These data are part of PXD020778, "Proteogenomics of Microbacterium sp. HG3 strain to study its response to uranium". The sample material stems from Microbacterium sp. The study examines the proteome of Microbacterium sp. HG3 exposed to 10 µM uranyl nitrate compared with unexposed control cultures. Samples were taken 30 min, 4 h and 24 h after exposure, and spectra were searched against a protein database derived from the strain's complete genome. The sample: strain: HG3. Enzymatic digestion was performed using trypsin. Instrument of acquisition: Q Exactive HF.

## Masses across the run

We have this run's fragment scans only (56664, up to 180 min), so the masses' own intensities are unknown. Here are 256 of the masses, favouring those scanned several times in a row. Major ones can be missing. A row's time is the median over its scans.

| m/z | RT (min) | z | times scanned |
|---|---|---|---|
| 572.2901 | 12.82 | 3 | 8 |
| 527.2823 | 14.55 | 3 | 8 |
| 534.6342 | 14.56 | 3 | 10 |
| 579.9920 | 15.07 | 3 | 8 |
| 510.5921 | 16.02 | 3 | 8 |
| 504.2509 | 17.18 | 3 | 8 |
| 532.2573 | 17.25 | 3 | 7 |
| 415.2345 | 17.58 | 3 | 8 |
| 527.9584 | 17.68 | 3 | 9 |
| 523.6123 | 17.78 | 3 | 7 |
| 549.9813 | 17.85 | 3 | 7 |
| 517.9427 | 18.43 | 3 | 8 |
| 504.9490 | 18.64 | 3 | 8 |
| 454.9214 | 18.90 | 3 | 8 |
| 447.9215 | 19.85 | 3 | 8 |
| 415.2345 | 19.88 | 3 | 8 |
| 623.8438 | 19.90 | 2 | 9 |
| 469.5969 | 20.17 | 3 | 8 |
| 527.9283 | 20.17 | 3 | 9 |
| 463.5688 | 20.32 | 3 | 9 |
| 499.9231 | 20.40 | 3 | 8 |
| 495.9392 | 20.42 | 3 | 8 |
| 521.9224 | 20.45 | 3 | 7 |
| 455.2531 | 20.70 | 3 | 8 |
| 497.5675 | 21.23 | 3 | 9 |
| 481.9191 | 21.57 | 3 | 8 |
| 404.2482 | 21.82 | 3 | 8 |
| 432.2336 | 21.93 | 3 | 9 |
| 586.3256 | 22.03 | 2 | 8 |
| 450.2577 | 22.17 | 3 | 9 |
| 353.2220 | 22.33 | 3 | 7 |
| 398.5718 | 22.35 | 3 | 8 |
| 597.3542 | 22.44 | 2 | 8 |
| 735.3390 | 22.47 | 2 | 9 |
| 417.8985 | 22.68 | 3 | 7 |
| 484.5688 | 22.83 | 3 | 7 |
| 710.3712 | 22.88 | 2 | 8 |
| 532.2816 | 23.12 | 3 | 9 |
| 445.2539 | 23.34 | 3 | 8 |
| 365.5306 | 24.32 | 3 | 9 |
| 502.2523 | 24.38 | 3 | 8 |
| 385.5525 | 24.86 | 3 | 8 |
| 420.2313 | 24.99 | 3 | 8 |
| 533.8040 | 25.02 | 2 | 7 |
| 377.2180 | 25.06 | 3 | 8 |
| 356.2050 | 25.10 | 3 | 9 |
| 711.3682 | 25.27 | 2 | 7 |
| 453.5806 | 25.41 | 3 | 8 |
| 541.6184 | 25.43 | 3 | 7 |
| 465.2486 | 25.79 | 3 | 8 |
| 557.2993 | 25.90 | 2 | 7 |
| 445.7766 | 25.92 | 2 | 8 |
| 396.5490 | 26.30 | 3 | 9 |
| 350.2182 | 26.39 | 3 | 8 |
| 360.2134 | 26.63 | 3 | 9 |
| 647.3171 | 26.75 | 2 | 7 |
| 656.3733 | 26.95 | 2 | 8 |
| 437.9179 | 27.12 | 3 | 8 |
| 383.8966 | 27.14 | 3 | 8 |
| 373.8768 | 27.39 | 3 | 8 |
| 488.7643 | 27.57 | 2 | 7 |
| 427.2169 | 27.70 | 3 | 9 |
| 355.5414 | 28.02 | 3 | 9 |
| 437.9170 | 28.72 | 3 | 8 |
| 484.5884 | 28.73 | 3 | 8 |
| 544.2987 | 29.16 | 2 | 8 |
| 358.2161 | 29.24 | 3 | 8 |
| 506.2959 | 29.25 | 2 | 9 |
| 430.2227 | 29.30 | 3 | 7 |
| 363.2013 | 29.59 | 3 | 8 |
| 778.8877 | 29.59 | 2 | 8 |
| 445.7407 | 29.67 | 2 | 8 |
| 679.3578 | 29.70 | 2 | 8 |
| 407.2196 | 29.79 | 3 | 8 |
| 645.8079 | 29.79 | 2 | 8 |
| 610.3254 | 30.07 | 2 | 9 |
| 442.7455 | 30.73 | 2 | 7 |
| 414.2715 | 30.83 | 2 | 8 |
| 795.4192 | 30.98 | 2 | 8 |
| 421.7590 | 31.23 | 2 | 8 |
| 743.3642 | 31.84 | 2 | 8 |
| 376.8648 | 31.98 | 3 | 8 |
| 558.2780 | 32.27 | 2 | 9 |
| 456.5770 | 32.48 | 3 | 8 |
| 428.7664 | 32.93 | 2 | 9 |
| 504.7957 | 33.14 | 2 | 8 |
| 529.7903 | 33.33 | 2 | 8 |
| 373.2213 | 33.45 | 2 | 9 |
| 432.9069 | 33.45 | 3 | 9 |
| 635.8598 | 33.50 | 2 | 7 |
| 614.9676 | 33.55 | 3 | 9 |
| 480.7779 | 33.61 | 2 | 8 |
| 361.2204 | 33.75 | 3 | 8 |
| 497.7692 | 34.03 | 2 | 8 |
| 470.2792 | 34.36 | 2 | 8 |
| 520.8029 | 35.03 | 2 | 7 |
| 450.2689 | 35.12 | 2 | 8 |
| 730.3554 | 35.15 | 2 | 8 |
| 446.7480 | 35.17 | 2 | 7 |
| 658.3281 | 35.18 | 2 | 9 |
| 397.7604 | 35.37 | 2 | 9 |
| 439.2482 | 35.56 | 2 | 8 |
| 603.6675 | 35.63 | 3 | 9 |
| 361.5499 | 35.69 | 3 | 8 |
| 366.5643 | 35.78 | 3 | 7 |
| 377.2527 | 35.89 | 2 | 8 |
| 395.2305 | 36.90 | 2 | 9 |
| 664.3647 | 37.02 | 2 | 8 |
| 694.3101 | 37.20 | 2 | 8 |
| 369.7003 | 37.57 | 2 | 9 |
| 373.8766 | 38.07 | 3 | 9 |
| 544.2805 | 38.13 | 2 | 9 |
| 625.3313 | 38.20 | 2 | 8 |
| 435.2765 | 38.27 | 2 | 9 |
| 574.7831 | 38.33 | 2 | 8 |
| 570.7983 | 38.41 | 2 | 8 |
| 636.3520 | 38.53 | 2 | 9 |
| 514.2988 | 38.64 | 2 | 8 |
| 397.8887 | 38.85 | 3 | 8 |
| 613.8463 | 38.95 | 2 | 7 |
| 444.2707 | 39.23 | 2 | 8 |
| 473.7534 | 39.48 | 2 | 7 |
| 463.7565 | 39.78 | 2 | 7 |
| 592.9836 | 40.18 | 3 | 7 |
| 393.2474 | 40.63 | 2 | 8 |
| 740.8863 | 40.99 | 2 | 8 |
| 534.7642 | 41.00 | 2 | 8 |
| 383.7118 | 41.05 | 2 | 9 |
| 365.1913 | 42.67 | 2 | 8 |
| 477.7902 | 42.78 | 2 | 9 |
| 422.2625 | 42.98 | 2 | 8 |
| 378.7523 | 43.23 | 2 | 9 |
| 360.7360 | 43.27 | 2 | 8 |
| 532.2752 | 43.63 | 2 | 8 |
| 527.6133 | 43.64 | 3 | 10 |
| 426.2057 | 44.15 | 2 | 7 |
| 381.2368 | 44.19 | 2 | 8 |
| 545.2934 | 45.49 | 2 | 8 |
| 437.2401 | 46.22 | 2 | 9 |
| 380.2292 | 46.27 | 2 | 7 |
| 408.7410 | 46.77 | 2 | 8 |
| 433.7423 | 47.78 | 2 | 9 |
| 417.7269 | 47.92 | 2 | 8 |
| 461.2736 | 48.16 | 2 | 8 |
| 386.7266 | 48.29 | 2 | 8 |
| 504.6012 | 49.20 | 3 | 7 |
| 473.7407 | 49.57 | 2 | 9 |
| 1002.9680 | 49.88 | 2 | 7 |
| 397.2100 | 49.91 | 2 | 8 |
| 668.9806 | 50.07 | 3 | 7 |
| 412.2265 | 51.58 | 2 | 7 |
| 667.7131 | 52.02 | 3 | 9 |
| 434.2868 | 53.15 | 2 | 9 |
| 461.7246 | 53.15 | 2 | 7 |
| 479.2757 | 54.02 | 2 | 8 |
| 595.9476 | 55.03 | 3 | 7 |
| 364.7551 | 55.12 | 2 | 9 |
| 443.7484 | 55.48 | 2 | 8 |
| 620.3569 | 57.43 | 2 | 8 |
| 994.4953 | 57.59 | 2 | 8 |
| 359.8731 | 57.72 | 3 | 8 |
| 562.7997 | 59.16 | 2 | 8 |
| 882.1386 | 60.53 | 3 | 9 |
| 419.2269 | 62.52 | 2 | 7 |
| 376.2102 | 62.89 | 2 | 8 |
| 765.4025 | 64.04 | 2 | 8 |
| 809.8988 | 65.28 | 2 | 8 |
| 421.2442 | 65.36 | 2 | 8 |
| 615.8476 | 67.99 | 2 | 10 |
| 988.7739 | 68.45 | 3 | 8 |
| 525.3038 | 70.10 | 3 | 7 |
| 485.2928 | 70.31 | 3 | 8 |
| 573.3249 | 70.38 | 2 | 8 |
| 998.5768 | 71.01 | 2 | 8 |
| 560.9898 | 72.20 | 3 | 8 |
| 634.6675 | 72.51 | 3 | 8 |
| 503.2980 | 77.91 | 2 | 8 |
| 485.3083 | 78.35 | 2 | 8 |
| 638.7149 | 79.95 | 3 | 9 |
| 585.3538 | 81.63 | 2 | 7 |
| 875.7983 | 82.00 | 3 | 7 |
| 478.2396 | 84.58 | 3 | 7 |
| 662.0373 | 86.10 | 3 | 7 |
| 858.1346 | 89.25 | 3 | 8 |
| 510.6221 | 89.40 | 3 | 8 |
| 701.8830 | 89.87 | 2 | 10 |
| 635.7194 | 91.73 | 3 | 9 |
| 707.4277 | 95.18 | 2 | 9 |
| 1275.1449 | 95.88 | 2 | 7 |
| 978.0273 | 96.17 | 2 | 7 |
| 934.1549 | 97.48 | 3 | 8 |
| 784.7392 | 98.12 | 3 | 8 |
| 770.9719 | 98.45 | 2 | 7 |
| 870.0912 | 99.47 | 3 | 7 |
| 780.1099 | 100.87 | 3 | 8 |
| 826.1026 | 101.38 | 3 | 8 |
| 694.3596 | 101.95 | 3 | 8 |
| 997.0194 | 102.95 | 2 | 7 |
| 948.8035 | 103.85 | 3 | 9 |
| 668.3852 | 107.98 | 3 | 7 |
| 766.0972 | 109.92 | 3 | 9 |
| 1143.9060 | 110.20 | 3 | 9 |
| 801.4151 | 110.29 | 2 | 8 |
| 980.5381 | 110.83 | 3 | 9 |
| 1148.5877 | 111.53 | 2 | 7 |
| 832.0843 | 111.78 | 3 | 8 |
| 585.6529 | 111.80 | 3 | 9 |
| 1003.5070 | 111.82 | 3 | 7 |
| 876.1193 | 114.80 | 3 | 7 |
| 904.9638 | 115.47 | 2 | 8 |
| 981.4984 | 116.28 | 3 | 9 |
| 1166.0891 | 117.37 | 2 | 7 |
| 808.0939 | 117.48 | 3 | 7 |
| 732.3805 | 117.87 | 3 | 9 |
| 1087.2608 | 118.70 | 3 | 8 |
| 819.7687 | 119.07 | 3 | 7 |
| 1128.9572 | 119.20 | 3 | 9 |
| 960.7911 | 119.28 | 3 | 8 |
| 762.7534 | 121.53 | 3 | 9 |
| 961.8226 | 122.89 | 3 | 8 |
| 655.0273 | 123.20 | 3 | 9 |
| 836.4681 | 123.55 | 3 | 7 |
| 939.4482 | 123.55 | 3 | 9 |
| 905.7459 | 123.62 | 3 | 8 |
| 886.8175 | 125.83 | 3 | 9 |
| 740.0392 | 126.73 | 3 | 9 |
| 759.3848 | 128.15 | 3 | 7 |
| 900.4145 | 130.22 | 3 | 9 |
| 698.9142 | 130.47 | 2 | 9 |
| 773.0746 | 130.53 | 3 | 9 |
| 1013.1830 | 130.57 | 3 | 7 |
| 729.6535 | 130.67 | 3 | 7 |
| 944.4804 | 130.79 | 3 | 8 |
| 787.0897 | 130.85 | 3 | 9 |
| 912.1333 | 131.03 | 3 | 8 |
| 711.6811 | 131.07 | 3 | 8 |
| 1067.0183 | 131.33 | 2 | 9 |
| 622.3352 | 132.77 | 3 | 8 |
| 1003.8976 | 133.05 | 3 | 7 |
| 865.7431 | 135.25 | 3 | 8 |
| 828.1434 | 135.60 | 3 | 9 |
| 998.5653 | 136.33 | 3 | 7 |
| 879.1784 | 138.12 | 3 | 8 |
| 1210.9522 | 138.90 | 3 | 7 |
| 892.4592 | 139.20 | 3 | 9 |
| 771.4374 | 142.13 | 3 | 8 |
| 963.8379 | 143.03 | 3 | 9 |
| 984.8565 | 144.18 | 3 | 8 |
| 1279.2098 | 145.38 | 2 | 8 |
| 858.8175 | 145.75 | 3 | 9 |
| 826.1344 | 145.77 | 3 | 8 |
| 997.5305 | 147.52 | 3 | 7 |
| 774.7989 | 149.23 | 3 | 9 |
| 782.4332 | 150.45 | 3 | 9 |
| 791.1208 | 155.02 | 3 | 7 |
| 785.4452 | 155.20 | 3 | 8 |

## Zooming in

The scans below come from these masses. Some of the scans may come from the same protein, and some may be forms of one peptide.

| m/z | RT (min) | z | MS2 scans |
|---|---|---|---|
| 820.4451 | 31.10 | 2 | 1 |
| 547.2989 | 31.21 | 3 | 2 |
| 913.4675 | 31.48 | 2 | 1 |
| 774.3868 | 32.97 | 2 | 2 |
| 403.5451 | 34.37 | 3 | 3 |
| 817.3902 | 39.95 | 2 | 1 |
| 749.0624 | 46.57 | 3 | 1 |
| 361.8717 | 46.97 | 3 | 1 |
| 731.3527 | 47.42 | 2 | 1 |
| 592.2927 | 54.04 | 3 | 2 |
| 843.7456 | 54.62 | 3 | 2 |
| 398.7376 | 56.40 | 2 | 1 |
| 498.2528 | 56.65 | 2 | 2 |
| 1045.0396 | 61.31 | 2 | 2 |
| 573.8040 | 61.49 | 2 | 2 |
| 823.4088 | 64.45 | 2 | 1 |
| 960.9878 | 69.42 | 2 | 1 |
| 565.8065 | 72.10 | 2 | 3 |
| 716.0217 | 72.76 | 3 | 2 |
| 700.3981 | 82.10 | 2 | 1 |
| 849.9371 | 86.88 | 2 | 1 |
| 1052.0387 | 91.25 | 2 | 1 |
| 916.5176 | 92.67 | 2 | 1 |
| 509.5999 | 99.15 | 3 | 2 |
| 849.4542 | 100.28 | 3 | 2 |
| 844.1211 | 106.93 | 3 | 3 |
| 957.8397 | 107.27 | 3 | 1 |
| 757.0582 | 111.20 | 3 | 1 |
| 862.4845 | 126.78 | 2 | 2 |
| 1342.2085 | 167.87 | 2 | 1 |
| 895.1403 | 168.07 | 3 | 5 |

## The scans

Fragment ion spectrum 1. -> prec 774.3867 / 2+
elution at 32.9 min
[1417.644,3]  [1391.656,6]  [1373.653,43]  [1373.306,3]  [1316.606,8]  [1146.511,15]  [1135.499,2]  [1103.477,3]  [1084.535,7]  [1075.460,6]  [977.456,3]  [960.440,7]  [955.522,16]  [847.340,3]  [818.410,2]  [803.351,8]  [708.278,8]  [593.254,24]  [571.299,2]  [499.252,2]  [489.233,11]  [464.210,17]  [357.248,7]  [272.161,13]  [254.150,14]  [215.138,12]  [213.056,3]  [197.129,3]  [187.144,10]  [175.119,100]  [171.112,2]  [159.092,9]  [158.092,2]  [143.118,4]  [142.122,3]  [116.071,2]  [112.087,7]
Peak identities: {"175.12": "y1 +R", "464.21": "y4 +SSD", "593.25": "y5 +E", "708.28": "y6 +D", "977.46": "y8 +IR", "489.23": "y8^2+", "215.14": "b2 +IT", "272.16": "b3 +G", "571.30": "b6 +IAD", "955.52": "b9 +IRD", "1373.65": "b13", "158.09": "y1-NH3", "847.34": "y7-NH3", "960.44": "y8-NH3", "1075.46": "y9-NH3", "1146.51": "y10-NH3", "1316.61": "y12-NH3", "1417.64": "y13-NH3", "197.13": "b2-H2O", "254.15": "b3-H2O", "187.14": "a2", "143.12": "int. GI-CO", "171.11": "int. GI", "112.09": "imm. R-NH3"}
Putative IDs:
1. ITGIADIRDESSDR, probability 99%

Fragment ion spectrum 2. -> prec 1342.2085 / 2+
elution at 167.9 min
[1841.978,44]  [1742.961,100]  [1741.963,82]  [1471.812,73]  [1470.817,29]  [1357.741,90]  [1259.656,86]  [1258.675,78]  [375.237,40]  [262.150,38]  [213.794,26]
Peak identities: {"262.15": "y2 +SR", "375.24": "y3 +I", "1258.68": "y11", "1357.74": "y12 +V", "1470.82": "y13 +L", "1741.96": "y16 +SAL", "1742.96": "y16 13C"}
Putative IDs:
1. LNEEDELVSALLVNAEDDILLISR, probability 90%

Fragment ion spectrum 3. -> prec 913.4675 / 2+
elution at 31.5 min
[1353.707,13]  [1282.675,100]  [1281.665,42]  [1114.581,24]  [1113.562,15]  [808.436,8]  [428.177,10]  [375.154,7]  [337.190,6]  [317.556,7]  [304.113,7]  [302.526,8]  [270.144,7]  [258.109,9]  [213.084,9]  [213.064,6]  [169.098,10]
Peak identities: {"808.44": "y7", "1113.56": "y10 +PAH", "1281.67": "y12 +PA", "169.10": "b2-H2O", "270.14": "b3-H2O", "258.11": "int. DAA", "304.11": "int. STD", "337.19": "int. APAP", "375.15": "int. STDA"}
Putative IDs:
1. VSTDAAPAPAHTFSQGIR, probability 60%

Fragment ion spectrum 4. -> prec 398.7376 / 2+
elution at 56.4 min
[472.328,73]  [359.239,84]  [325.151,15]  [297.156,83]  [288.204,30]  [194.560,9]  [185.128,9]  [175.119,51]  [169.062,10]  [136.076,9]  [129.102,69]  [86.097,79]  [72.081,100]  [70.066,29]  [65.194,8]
Peak identities: {"175.12": "y1 +R", "288.20": "y2 +I", "359.24": "y3 +A", "472.33": "y4 +I", "169.06": "b2 +[-17.0265]-QG", "325.15": "b4 +GV", "297.16": "a4", "185.13": "int. IA", "72.08": "imm. V", "86.10": "imm. L/I"}
Putative IDs:
1. [-17.0265]-QGGVIAIR, probability 99%

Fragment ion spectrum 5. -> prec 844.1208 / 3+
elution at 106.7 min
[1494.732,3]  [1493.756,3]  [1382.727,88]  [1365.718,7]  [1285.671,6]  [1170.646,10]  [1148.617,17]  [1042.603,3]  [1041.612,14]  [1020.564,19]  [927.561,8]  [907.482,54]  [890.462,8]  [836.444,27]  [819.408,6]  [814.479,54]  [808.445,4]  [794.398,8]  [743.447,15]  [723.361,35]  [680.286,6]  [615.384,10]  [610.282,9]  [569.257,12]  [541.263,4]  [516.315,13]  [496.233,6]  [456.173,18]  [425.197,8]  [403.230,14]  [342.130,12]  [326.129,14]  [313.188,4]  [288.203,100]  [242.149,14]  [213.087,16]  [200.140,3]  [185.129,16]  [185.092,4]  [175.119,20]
Peak identities: {"175.12": "y1 +R", "288.20": "y2 +I", "403.23": "y3 +D", "516.32": "y4 +L", "615.38": "y5 +V", "743.45": "y6 +Q", "814.48": "y7 +A", "927.56": "y8 +I", "1041.61": "y9 +N", "1170.65": "y10 +E", "1285.67": "y11 +D", "1382.73": "y12 +P", "326.13": "b3 +GMH", "425.20": "b4 +V", "496.23": "b5 +A", "610.28": "b6 +N", "723.36": "b7 +L", "836.44": "b8 +L", "907.48": "b9 +A", "1020.56": "b10 +L", "1148.62": "b11 +Q", "1493.76": "y13-NH3", "890.46": "b9-NH3", "808.45": "a8", "185.09": "int. PD-CO", "185.13": "int. LA", "213.09": "int. PD", "242.15": "int. LQ", "313.19": "int. ALQ", "342.13": "int. PDE", "456.17": "int. PDEN", "569.26": "int. PDENI"}
Putative IDs:
1. GMHVANLLALQPDENIAQVLDIR, probability 99%

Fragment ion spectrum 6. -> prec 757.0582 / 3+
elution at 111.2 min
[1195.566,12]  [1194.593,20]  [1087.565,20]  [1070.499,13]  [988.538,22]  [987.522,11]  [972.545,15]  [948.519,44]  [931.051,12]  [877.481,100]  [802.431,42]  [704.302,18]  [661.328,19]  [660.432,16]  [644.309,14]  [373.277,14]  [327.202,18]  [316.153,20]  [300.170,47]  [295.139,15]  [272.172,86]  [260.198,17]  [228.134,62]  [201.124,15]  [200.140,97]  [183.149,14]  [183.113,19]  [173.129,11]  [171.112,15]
Peak identities: {"260.20": "y2 +LK", "373.28": "y3 +L", "660.43": "y6 +SVT", "877.48": "y8 +GC[+57.0215]", "948.52": "y9 +A", "1194.59": "y11 +DM", "228.13": "b2 +NL", "327.20": "b3 +V", "661.33": "b6 +GNY", "644.31": "b6-NH3", "200.14": "a2", "173.13": "int. SL-CO", "183.11": "int. SL-H2O", "201.12": "int. SL", "316.15": "int. SLD"}
Putative IDs:
1. NLVGNYITSLDMAGC[+57.0215]SVTLLK, probability 90%

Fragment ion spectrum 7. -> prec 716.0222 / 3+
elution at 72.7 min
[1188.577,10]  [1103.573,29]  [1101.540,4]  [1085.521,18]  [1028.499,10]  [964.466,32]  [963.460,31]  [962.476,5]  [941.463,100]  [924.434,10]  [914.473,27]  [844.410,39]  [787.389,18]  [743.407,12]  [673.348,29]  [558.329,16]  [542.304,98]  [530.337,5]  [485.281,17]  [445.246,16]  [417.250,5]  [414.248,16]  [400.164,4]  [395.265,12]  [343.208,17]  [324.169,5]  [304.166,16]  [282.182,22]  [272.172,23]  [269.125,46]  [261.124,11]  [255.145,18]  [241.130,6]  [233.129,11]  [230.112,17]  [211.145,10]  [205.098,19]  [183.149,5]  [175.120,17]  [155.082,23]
Peak identities: {"175.12": "y1 +R", "272.17": "y2 +P", "343.21": "y3 +A", "414.25": "y4 +A", "485.28": "y5 +A", "542.30": "y6 +G", "673.35": "y7 +M", "787.39": "y8 +N", "844.41": "y9 +G", "941.46": "y10 +P", "1028.50": "y11 +S", "1085.52": "y12 +G", "261.12": "b2 +YP", "445.25": "b4 +LA", "558.33": "b5 +L", "743.41": "b7 +GQ", "914.47": "b9 +GN", "255.15": "y2-NH3", "924.43": "y10-NH3", "1101.54": "b11-NH3", "1188.58": "b12-NH3", "233.13": "a2", "417.25": "a4", "530.34": "a5", "155.08": "int. PG", "183.15": "int. PL-CO", "205.10": "int. FG", "211.15": "int. PL", "269.13": "int. PGN", "282.18": "int. PLA", "395.27": "int. PLAL", "400.16": "int. PGNM"}
Putative IDs:
1. YPLALGQGNFGSPGNMGAAAPR, probability 99%

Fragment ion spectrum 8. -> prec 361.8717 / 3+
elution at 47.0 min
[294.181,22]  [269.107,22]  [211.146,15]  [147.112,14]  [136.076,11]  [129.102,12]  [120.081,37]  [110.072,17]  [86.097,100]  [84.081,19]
Peak identities: {"147.11": "y1 +K", "294.18": "y2 +F", "269.11": "b2 +MH", "129.10": "y1-H2O", "211.15": "int. PL", "84.08": "imm. K-NH3", "86.10": "imm. L/I", "110.07": "imm. H", "120.08": "imm. F"}
Putative IDs:
1. MHPLTPLFK, probability 70%

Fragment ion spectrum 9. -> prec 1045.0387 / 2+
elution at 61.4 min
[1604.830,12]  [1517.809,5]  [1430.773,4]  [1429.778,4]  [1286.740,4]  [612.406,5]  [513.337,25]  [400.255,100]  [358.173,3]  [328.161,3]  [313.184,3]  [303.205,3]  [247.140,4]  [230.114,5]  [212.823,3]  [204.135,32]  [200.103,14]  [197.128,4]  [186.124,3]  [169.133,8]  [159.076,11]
Peak identities: {"204.14": "y2 +GK", "303.21": "y3 +V", "400.26": "y4 +P", "513.34": "y5 +L", "612.41": "y6 +V", "1429.78": "y14", "159.08": "b2 +SA", "230.11": "b3 +A", "358.17": "b4 +Q", "186.12": "y2-H2O", "169.13": "int. PV-CO", "197.13": "int. PV", "200.10": "int. AQ", "328.16": "int. AQQ", "1430.77": "y14 13C"}
Putative IDs:
1. SAAQQSSGSGQQFNVVLPVGK, probability 90%

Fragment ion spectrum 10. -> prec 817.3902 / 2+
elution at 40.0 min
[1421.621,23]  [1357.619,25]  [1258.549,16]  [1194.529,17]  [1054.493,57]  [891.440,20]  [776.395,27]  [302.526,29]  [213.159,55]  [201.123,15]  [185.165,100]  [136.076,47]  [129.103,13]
Peak identities: {"776.40": "y7", "891.44": "y8 +D", "1054.49": "y9 +Y", "1258.55": "y11 +GM[+15.9949]", "1421.62": "y12 +Y", "213.16": "b2 +VI", "129.10": "y1-H2O", "1357.62": "y12-CH4SO", "185.17": "a2", "136.08": "imm. Y"}
Putative IDs:
1. VIYGM[+15.9949]YDGGFRPDK, probability 90%

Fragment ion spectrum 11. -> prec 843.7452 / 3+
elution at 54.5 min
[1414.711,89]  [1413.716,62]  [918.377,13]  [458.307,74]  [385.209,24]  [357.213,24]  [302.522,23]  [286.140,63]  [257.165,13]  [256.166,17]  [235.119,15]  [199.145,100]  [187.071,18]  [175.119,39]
Peak identities: {"175.12": "y1 +R", "458.31": "y4 +ALV", "1413.72": "y13", "199.15": "b2 +VV", "256.17": "b3 +G", "385.21": "b4 +E", "357.21": "a4", "187.07": "int. GE", "235.12": "int. HP", "286.14": "int. VGE", "1414.71": "y13 13C"}
Putative IDs:
1. VVGEVM[+15.9949]GQYHPHGDSAIYDALVR, probability 90%

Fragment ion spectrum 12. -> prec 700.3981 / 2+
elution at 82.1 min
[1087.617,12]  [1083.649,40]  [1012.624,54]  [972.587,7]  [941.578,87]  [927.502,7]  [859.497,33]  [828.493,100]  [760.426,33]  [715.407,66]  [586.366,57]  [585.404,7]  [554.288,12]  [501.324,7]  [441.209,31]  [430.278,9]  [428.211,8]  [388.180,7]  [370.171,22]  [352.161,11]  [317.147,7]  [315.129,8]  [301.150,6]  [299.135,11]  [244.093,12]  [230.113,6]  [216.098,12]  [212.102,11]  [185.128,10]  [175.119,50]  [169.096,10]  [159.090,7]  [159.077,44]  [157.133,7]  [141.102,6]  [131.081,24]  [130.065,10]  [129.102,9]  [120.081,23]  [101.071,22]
Peak identities: {"175.12": "y1 +R", "430.28": "y4 +AAL", "586.37": "y6 +GV", "715.41": "y7 +E", "828.49": "y8 +I", "941.58": "y9 +L", "1012.62": "y10 +A", "1083.65": "y11 +A", "159.08": "b2 +SA", "216.10": "b3 +G", "317.15": "b4 +T", "388.18": "b5 +A", "299.14": "b4-H2O", "370.17": "b5-H2O", "441.21": "b6-H2O", "554.29": "b7-H2O", "131.08": "a2", "157.13": "int. AL-CO", "185.13": "int. AL", "212.10": "int. AGT-H2O", "230.11": "int. AGT", "301.15": "int. AGTA"}
Putative IDs:
1. SAGTAALIEGVAALR, probability 99%

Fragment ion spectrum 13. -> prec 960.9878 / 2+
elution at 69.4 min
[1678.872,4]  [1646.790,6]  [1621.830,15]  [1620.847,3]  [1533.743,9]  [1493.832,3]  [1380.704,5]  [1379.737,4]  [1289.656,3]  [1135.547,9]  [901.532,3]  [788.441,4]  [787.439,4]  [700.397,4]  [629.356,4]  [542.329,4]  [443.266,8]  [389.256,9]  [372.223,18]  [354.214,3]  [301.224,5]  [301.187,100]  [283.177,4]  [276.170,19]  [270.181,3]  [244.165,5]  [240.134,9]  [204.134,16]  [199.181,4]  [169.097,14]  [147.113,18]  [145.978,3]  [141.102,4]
Peak identities: {"147.11": "y1 +K", "204.13": "y2 +G", "301.19": "y3 +P", "372.22": "y4 +A", "443.27": "y5 +A", "542.33": "y6 +V", "629.36": "y7 +S", "700.40": "y8 +A", "787.44": "y9 +S", "276.17": "b2 +FK", "389.26": "b3 +I", "283.18": "y3-H2O", "354.21": "y4-H2O", "141.10": "int. AP-CO", "169.10": "int. AP", "240.13": "int. AAP"}
Putative IDs:
1. FKIDEDC[+57.0215]LLSASVAAPGK, probability 99%

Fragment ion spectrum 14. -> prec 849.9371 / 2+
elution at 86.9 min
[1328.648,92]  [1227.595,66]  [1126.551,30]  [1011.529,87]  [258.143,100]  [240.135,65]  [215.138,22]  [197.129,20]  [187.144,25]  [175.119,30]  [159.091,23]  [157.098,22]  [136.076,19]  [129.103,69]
Peak identities: {"175.12": "y1 +R", "1011.53": "y9", "1126.55": "y10 +D", "1227.60": "y11 +T", "1328.65": "y12 +T", "157.10": "b2 +GV", "258.14": "b3 +T", "240.14": "b3-H2O", "129.10": "a2", "187.14": "int. TL-CO", "197.13": "int. TL-H2O", "215.14": "int. TL", "136.08": "imm. Y"}
Putative IDs:
1. GVTLTTDGVEFLGYAR, probability 90%

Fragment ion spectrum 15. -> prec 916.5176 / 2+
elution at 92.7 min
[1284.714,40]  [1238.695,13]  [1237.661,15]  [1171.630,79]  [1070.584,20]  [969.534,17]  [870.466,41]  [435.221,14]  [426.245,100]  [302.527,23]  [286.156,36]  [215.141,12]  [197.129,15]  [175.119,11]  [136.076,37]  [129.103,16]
Peak identities: {"175.12": "y1 +R", "426.25": "y4 +PPG", "870.47": "y8", "969.53": "y9 +V", "1070.58": "y10 +T", "1171.63": "y11 +T", "1284.71": "y12 +L", "215.14": "b2 +IT", "435.22": "b4 +YG", "197.13": "b2-H2O", "136.08": "imm. Y"}
Putative IDs:
1. ITYGLLTTVTETLPPGR, probability 90%

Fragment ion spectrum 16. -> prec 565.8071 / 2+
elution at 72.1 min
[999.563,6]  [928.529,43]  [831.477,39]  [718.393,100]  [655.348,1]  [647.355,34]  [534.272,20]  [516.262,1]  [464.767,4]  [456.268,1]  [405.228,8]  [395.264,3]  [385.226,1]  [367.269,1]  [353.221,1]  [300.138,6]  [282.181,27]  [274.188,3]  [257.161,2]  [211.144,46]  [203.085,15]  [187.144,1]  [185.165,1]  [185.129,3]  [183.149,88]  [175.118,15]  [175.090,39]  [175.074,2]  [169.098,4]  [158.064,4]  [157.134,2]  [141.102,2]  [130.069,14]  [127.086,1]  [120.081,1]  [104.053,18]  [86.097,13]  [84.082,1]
Peak identities: {"175.12": "y1 +R", "274.19": "y2 +V", "405.23": "y3 +M", "534.27": "y4 +E", "647.36": "y5 +L", "718.39": "y6 +A", "831.48": "y7 +L", "928.53": "y8 +P", "464.77": "y8^2+", "999.56": "y9 +A", "203.09": "b2 +MA", "300.14": "b3 +P", "257.16": "y2-NH3", "516.26": "y4-H2O", "175.09": "a2", "141.10": "int. AP-CO", "157.13": "int. LA-CO", "169.10": "int. AP", "183.15": "int. PL-CO", "185.13": "int. LA", "211.14": "int. PL", "282.18": "int. APL", "353.22": "int. APLA", "395.26": "int. PLAL", "655.35": "int. PLALEM", "86.10": "imm. L/I", "104.05": "imm. M"}
Putative IDs:
1. MAPLALEMVR, probability 99%

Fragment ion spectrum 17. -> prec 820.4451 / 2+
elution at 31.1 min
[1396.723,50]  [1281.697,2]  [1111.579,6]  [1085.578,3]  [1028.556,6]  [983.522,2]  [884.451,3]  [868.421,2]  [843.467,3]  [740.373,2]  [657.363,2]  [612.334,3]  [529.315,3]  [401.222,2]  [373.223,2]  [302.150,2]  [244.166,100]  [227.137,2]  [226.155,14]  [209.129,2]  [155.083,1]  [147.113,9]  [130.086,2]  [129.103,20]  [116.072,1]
Peak identities: {"147.11": "y1 +K", "244.17": "y2 +P", "612.33": "y6", "884.45": "y9 +SGQ", "983.52": "y10 +V", "1111.58": "y11 +Q", "529.32": "b5", "843.47": "b8 +QVS", "1028.56": "b10 +GQ", "1085.58": "b11 +G", "1281.70": "b13 +PV", "1396.72": "b14 +D", "129.10": "y1-H2O", "130.09": "y1-NH3", "226.16": "y2-H2O", "227.14": "y2-NH3", "155.08": "int. GP", "302.15": "int. GPF", "401.22": "int. GPFV"}
Putative IDs:
1. KGPFVQVSGQGPVDPK, probability 99%

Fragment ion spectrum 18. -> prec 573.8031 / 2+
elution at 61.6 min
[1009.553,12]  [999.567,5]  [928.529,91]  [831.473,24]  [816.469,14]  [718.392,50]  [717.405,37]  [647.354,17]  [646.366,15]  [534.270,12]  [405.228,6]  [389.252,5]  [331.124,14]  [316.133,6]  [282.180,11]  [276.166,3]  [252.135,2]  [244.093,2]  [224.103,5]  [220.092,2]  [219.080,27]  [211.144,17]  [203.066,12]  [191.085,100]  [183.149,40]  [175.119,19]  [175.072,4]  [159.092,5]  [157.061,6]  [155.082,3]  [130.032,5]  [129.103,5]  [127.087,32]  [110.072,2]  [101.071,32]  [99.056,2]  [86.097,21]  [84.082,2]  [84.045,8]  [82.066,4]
Relative to scan 16, this peptide measures about 15.99 Da heavier. Recurring here: scan 16's y1, y3, y4, y5, y6, y7, y8 and y9. Shifted by that mass: scan 16's b2 to 219.08, b3 to 316.13.
Peak identities: {"175.12": "y1 +R", "405.23": "y3 +MV", "534.27": "y4 +E", "647.35": "y5 +L", "718.39": "y6 +A", "831.47": "y7 +L", "928.53": "y8 +P", "999.57": "y9 +A", "219.08": "b2 +M[+15.9949]A", "316.13": "b3 +P", "155.08": "b2-CH4SO", "252.14": "b3-CH4SO", "191.09": "a2", "183.15": "int. PL-CO", "211.14": "int. PL", "282.18": "int. APL", "84.05": "imm. E-H2O", "86.10": "imm. L/I"}
Putative IDs:
1. M[+15.9949]APLALEMVR, probability 95%

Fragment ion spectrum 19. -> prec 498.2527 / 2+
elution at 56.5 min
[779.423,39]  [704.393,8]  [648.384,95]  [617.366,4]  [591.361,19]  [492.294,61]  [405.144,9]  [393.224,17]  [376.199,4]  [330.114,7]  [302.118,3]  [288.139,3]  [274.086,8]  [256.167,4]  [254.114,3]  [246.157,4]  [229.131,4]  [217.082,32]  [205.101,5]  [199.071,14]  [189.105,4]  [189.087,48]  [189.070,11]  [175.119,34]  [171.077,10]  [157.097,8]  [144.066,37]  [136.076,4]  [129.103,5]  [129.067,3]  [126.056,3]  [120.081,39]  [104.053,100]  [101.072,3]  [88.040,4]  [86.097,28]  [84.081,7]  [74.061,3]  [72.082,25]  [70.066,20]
Peak identities: {"175.12": "y1 +R", "246.16": "y2 +A", "393.22": "y3 +F", "492.29": "y4 +V", "591.36": "y5 +V", "648.38": "y6 +G", "779.42": "y7 +M", "217.08": "b2 +DT", "405.14": "b4 +MG", "229.13": "y2-NH3", "376.20": "y3-NH3", "199.07": "b2-H2O", "330.11": "b3-H2O", "88.04": "a1", "189.09": "a2", "129.10": "int. GV-CO", "157.10": "int. GV", "189.07": "int. MG", "256.17": "int. GVV", "288.14": "int. MGV", "72.08": "imm. V", "74.06": "imm. T", "104.05": "imm. M", "120.08": "imm. F"}
Putative IDs:
1. DTMGVVFAR, probability 99%

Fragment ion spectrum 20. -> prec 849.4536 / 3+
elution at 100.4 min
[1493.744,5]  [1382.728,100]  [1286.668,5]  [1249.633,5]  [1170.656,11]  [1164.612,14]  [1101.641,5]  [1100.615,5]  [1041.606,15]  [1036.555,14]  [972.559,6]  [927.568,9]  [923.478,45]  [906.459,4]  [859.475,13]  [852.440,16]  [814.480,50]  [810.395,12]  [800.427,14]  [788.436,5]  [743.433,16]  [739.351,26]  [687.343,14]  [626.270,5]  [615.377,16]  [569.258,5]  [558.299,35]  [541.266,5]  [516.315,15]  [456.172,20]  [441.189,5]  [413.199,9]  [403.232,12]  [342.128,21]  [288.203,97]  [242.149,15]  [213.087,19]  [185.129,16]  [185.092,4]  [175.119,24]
Against scan 5, the neutral mass is about 16.00 Da heavier. Recurring here: that scan's y4, y5, y6, y7, y8, y9, y10 and y12. Shifted by that mass: that scan's b3 to 342.13, b4 to 441.19, b6 to 626.27, b7 to 739.35, b8 to 852.44.
Peak identities: {"175.12": "y1 +R", "288.20": "y2 +I", "403.23": "y3 +D", "516.32": "y4 +L", "615.38": "y5 +V", "743.43": "y6 +Q", "814.48": "y7 +A", "927.57": "y8 +I", "1041.61": "y9 +N", "1170.66": "y10 +E", "1382.73": "y12 +PD", "342.13": "b3 +GM[+15.9949]H", "441.19": "b4 +V", "626.27": "b6 +AN", "739.35": "b7 +L", "852.44": "b8 +L", "923.48": "b9 +A", "1036.56": "b10 +L", "1164.61": "b11 +Q", "810.40": "b15^2+", "1493.74": "y13-NH3", "788.44": "b8-CH4SO", "859.48": "b9-CH4SO", "906.46": "b9-NH3", "972.56": "b10-CH4SO", "1100.62": "b11-CH4SO", "413.20": "a4", "185.09": "int. PD-CO", "185.13": "int. LA", "213.09": "int. PD", "242.15": "int. LQ", "456.17": "int. PDEN", "569.26": "int. PDENI"}
Putative IDs:
1. GM[+15.9949]HVANLLALQPDENIAQVLDIR, probability 99%

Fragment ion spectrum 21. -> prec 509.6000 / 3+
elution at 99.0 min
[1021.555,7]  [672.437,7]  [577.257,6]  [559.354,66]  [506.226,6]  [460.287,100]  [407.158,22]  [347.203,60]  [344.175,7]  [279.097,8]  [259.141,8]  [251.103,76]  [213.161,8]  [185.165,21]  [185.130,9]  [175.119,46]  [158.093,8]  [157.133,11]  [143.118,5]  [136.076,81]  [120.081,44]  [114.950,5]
Peak identities: {"175.12": "y1 +R", "347.20": "y3 +AT", "460.29": "y4 +L", "559.35": "y5 +V", "672.44": "y6 +L", "1021.56": "y9 +ADY", "279.10": "b2 +DY", "407.16": "b3 +Q", "506.23": "b4 +V", "577.26": "b5 +A", "158.09": "y1-NH3", "259.14": "y2-NH3", "251.10": "a2", "157.13": "int. LA-CO", "185.13": "int. LA", "185.17": "int. LV-CO", "213.16": "int. LV", "136.08": "imm. Y"}
Putative IDs:
1. DYQVADYLVLATR, probability 99%

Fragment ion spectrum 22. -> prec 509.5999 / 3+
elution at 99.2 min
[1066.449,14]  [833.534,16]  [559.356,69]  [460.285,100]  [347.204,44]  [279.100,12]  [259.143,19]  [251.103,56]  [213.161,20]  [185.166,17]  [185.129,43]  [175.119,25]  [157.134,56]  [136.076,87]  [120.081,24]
The same precursor as scan 21 and at about the same time. Recurring here: that scan's b2, y1, y3, y4 and y5.
Peak identities: {"175.12": "y1 +R", "347.20": "y3 +AT", "460.29": "y4 +L", "559.36": "y5 +V", "279.10": "b2 +DY", "259.14": "y2-NH3", "251.10": "a2", "157.13": "int. LA-CO", "185.13": "int. LA", "185.17": "int. LV-CO", "213.16": "int. LV", "136.08": "imm. Y"}
Putative IDs:
1. DYQVADYLVLATR, probability 90%

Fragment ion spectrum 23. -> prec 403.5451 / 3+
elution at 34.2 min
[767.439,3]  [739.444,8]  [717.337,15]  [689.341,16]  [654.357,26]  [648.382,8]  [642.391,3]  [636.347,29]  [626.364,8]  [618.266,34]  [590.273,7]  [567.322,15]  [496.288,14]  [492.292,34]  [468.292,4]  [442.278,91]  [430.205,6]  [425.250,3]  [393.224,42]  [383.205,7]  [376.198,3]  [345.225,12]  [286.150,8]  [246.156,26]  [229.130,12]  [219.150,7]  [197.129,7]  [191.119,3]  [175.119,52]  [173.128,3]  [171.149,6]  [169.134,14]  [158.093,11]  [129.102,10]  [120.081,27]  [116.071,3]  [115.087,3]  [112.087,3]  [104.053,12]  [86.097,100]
Relative to scan 19, this peptide measures about 213.12 Da heavier. The peaks in common include scan 19's y1, y2, y3, y4 and y6. Moved by the same mass: that scan's b2 to 430.21 (b4 here), b4 to 618.27 (b6 here).
Peak identities: {"175.12": "y1 +R", "246.16": "y2 +A", "393.22": "y3 +F", "492.29": "y4 +V", "648.38": "y6 +GV", "430.21": "b4", "618.27": "b6 +MG", "717.34": "b7 +V", "158.09": "y1-NH3", "229.13": "y2-NH3", "376.20": "y3-NH3", "590.27": "a6", "689.34": "a7", "104.05": "imm. M", "112.09": "imm. R-NH3", "120.08": "imm. F"}
Putative IDs:
1. GRDTMGVVFAR, probability 99%
Likely also present: REPLASLPVAR, charge 3, m/z 403.58; its peaks: b2 286.15, y3 345.23, b3 383.21, y4 442.28, b4 496.29, b5 567.32, y6 642.39, b6 654.36, b7 767.44

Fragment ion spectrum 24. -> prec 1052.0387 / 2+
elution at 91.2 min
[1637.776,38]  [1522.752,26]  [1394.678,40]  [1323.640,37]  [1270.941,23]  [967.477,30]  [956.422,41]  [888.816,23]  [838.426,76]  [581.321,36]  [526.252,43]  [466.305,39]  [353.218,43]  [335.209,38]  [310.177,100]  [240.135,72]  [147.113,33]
Peak identities: {"147.11": "y1 +K", "310.18": "y2 +Y", "526.25": "y4 +TD", "838.43": "y7 +AQI", "967.48": "y8 +E", "1323.64": "y11 +NEL", "1394.68": "y12 +A", "1522.75": "y13 +Q", "1637.78": "y14 +D", "240.14": "b2 +[-17.0265]-QK", "353.22": "b3 +I", "466.31": "b4 +I", "581.32": "b5 +D", "335.21": "b3-H2O"}
Putative IDs:
1. [-17.0265]-QKIIDQANELEAQITDYK, probability 99%

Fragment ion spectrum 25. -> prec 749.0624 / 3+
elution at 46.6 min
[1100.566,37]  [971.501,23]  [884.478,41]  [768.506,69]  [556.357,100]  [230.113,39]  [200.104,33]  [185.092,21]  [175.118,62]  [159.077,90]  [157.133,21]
Against scan 9, this peptide measures about 156.10 Da heavier. The peaks in common include scan 9's b2 and b3. Shifted by that mass: that scan's y4 to 556.36 (y5 here), y6 to 768.51 (y7 here).
Peak identities: {"175.12": "y1 +R", "556.36": "y5", "768.51": "y7 +VL", "159.08": "b2 +SA", "230.11": "b3 +A", "200.10": "int. AQ"}
Putative IDs:
1. SAAQQSSGSGQQFNVVLPVGKR, probability 60%

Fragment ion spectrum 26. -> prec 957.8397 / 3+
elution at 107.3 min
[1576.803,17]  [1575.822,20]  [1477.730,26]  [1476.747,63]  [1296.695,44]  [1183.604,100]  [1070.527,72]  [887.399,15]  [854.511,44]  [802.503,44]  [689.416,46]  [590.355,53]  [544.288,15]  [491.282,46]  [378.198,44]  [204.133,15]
Peak identities: {"204.13": "y2 +GK", "378.20": "y4 +SS", "491.28": "y5 +L", "590.36": "y6 +V", "689.42": "y7 +V", "802.50": "y8 +L", "1476.75": "y14", "1575.82": "y15 +V", "1070.53": "b11", "1183.60": "b12 +L", "1296.70": "b13 +I"}
Putative IDs:
1. LNDDRGTLAGGLIVSEDDEVLVVLSSGK, probability 90%

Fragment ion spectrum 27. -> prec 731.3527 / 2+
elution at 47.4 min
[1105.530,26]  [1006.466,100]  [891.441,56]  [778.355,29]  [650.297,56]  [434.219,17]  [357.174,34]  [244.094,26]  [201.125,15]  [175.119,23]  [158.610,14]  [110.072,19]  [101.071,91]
Peak identities: {"175.12": "y1 +R", "434.22": "y3 +MQ", "650.30": "y5 +SE", "778.36": "y6 +Q", "891.44": "y7 +L", "1006.47": "y8 +D", "1105.53": "y9 +V", "357.17": "b3 +IDQ", "201.13": "a2", "244.09": "int. DQ", "101.07": "imm. Q"}
Putative IDs:
1. IDQVDLQSEMQR, probability 99%

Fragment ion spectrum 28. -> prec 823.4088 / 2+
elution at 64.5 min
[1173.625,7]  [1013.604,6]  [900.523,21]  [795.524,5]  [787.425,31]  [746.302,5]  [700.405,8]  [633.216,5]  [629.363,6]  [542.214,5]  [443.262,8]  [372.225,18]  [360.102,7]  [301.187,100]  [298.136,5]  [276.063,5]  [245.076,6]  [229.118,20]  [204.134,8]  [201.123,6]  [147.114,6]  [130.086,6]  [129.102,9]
Relative to scan 13, this peptide measures about 275.16 Da lighter. Shared peaks include that scan's y1, y2, y3, y4, y5, y7, y8 and y9.
Peak identities: {"147.11": "y1 +K", "204.13": "y2 +G", "301.19": "y3 +P", "372.23": "y4 +A", "443.26": "y5 +A", "629.36": "y7 +SV", "700.41": "y8 +A", "787.43": "y9 +S", "900.52": "y10 +L", "1013.60": "y11 +L", "1173.63": "y12 +C[+57.0215]", "229.12": "b2 +ID", "633.22": "b5 +EDC[+57.0215]", "746.30": "b6 +L", "129.10": "y1-H2O", "130.09": "y1-NH3", "201.12": "a2", "245.08": "int. DE", "276.06": "int. DC[+57.0215]", "360.10": "int. DED"}
Putative IDs:
1. IDEDC[+57.0215]LLSASVAAPGK, probability 99%

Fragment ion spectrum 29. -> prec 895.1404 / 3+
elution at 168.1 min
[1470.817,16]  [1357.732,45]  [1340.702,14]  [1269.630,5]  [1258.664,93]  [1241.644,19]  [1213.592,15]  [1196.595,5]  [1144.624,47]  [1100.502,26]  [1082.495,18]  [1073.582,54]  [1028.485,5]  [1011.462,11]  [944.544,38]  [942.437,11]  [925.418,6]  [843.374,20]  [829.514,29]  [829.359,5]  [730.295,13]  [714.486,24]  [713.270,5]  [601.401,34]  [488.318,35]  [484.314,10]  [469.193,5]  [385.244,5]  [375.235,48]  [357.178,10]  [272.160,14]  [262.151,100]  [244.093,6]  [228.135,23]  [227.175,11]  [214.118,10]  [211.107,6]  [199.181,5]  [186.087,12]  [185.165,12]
The same neutral mass as scan 2, in a different charge state and at about the same time. The peaks in common include that scan's y2, y3, y11, y12 and y13.
Peak identities: {"262.15": "y2 +SR", "375.24": "y3 +I", "488.32": "y4 +L", "601.40": "y5 +L", "714.49": "y6 +I", "829.51": "y7 +D", "944.54": "y8 +D", "1073.58": "y9 +E", "1144.62": "y10 +A", "1258.66": "y11 +N", "1357.73": "y12 +V", "1470.82": "y13 +L", "228.14": "b2 +LN", "357.18": "b3 +E", "730.30": "b6 +EDE", "843.37": "b7 +L", "942.44": "b8 +V", "1100.50": "b10 +SA", "1213.59": "b11 +L", "1241.64": "y11-NH3", "1340.70": "y12-NH3", "211.11": "b2-NH3", "469.19": "b4-NH3", "713.27": "b6-NH3", "925.42": "b8-NH3", "1011.46": "b9-H2O", "1082.50": "b10-H2O", "186.09": "int. NA", "199.18": "int. LL-CO", "214.12": "int. VN", "227.18": "int. LL", "244.09": "int. NE", "272.16": "int. SAL", "385.24": "int. SALL"}
Putative IDs:
1. LNEEDELVSALLVNAEDDILLISR, probability 99%

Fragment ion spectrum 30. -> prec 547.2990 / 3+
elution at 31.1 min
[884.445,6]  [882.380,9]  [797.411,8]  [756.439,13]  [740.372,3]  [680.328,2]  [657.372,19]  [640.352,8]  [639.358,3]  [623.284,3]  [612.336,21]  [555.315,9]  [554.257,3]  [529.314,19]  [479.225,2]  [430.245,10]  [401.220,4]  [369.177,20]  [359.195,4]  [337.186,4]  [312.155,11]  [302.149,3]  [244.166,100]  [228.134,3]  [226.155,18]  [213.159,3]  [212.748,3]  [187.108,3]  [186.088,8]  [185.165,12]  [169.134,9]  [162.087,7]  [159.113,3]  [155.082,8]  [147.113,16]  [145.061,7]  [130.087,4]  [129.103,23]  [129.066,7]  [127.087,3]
Same neutral mass as scan 17, in a different charge state and at about the same time. Shared peaks include that scan's b5, y1, y2, y6 and y9.
Peak identities: {"147.11": "y1 +K", "244.17": "y2 +P", "359.20": "y3 +D", "555.32": "y5 +PV", "612.34": "y6 +G", "797.41": "y8 +GQ", "884.45": "y9 +S", "430.25": "b4", "529.31": "b5 +V", "657.37": "b6 +Q", "756.44": "b7 +V", "129.10": "y1-H2O", "130.09": "y1-NH3", "226.16": "y2-H2O", "639.36": "b6-H2O", "640.35": "b6-NH3", "127.09": "int. GP-CO", "145.06": "int. SG", "155.08": "int. GP", "159.11": "int. VS-CO", "186.09": "int. GQ", "187.11": "int. VS", "228.13": "int. VQ", "302.15": "int. GPF", "312.16": "int. PVD", "369.18": "int. GPVD", "401.22": "int. GPFV"}
Putative IDs:
1. KGPFVQVSGQGPVDPK, probability 99%

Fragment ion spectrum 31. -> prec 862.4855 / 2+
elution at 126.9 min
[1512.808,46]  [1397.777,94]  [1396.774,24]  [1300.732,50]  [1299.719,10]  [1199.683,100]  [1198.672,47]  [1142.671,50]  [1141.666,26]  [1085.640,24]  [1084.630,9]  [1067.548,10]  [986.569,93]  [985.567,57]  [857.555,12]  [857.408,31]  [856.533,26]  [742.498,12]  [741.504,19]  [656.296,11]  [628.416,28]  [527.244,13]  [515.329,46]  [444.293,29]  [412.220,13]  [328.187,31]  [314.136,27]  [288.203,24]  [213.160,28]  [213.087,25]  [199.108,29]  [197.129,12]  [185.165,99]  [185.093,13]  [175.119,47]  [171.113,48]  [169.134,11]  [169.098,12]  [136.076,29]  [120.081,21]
Peak identities: {"175.12": "y1 +R", "288.20": "y2 +L", "444.29": "y4 +GV", "515.33": "y5 +A", "628.42": "y6 +I", "741.50": "y7 +L", "856.53": "y8 +D", "985.57": "y9 +E", "1084.63": "y10 +V", "1141.67": "y11 +G", "1198.67": "y12 +G", "1299.72": "y13 +T", "1396.77": "y14 +P", "213.16": "b2 +LV", "328.19": "b3 +D", "185.17": "a2", "171.11": "int. PT-CO", "185.09": "int. DP-CO", "199.11": "int. PT", "213.09": "int. DP", "314.14": "int. DPT", "412.22": "int. PTGGV"}
Putative IDs:
1. LVDPTGGVEDLIAGVLR, probability 99%

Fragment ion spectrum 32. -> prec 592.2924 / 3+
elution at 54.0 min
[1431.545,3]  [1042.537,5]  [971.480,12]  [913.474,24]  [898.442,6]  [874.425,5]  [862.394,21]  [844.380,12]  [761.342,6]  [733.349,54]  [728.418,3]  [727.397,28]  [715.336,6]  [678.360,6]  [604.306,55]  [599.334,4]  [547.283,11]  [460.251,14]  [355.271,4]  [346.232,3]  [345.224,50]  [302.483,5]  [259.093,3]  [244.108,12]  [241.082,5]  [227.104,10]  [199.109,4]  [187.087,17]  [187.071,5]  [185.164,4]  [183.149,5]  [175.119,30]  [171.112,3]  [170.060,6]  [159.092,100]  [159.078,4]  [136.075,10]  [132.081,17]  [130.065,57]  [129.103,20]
Peak identities: {"175.12": "y1 +R", "345.22": "y3 +GI", "460.25": "y4 +D", "547.28": "y5 +S", "604.31": "y6 +G", "733.35": "y7 +E", "862.39": "y8 +E", "355.27": "b3 +KLL", "599.33": "b5 +DE", "727.40": "b7 +AG", "913.47": "b8 +W", "715.34": "y7-H2O", "844.38": "y8-H2O", "159.08": "int. EG-CO", "171.11": "int. GI", "187.07": "int. EG", "241.08": "int. EE-H2O", "244.11": "int. GW", "259.09": "int. EE", "159.09": "imm. W"}
Putative IDs:
1. KLLDEAGWEEGSDGIR, probability 99%

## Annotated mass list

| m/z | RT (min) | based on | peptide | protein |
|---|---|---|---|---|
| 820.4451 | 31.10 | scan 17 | KGPFVQVSGQGPVDPK | RidA family protein (A0ACD4B9K1) |
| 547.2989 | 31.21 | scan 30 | KGPFVQVSGQGPVDPK | RidA family protein (A0ACD4B9K1) |
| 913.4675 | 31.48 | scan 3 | VSTDAAPAPAHTFSQGIR (uncertain) | RidA family protein (A0ACD4B9K1), if the peptide is right |
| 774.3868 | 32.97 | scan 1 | ITGIADIRDESSDR | gyrA |
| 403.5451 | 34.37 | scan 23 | GRDTMGVVFAR | gyrA |
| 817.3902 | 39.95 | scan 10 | VIYGM[+15.9949]YDGGFRPDK | gyrA |
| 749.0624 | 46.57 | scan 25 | SAAQQSSGSGQQFNVVLPVGKR (uncertain) | PH domain-containing protein (A0AAD3X2H9), if the peptide is right |
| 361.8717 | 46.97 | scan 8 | MHPLTPLFK (uncertain) | PH domain-containing protein (A0AAD3X2H9), if the peptide is right |
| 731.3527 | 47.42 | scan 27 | IDQVDLQSEMQR | gyrA |
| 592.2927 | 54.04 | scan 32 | KLLDEAGWEEGSDGIR | - |
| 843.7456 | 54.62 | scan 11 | VVGEVM[+15.9949]GQYHPHGDSAIYDALVR | gyrA |
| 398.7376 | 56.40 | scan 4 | [-17.0265]-QGGVIAIR | gyrA |
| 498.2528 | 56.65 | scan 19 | DTMGVVFAR | gyrA |
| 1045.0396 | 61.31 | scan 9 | SAAQQSSGSGQQFNVVLPVGK | PH domain-containing protein (A0AAD3X2H9) |
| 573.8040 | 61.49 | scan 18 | M[+15.9949]APLALEMVR | gyrA |
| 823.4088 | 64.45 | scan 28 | IDEDC[+57.0215]LLSASVAAPGK | gyrA |
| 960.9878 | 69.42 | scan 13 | FKIDEDC[+57.0215]LLSASVAAPGK | gyrA |
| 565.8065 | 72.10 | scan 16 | MAPLALEMVR | gyrA |
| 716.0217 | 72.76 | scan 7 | YPLALGQGNFGSPGNMGAAAPR | gyrA |
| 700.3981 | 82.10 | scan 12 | SAGTAALIEGVAALR | - |
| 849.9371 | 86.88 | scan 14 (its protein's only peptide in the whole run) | GVTLTTDGVEFLGYAR | LysR family transcriptional regulator (A0ACD4B560) (rests on one peptide) |
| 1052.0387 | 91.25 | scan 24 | [-17.0265]-QKIIDQANELEAQITDYK | gyrA |
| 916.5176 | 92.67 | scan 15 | ITYGLLTTVTETLPPGR | PH domain-containing protein (A0AAD3X2H9) |
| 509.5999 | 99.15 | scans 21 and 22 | DYQVADYLVLATR | gyrA |
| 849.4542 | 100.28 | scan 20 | GM[+15.9949]HVANLLALQPDENIAQVLDIR | gyrA |
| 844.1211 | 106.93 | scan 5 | GMHVANLLALQPDENIAQVLDIR | gyrA |
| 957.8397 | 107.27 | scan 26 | LNDDRGTLAGGLIVSEDDEVLVVLSSGK | gyrA |
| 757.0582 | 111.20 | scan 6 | NLVGNYITSLDMAGC[+57.0215]SVTLLK | dhaK |
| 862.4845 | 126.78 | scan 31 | LVDPTGGVEDLIAGVLR | CCA tRNA nucleotidyltransferase (A0AAD3WZQ4) |
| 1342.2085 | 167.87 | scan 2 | LNEEDELVSALLVNAEDDILLISR | gyrA |
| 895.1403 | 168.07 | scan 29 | LNEEDELVSALLVNAEDDILLISR | gyrA |

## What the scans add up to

- Scans 1, 2, 4, 5, 7, 10, 11, 13, 16, 18, 19, 20, 21, 22, 23, 24, 26, 27, 28 and 29: 16 peptides of DNA gyrase subunit A (gyrA, A0ACD4B600, Microbacterium maritypicum). These scans cover residues 16-27, 56-69, 77-99, 108-129, 135-144, 296-309, 449-466, 594-629, 646-677, 706-723, 757-784 and 797-807 of its 851 residues.
- Scans 9 and 15: 2 peptides of PH domain-containing protein (F6W70_12515, A0AAD3X2H9, Microbacterium maritypicum). These scans cover residues 339-355 and 384-404 of its 681 residues. Scans 8 and 25 may belong here too.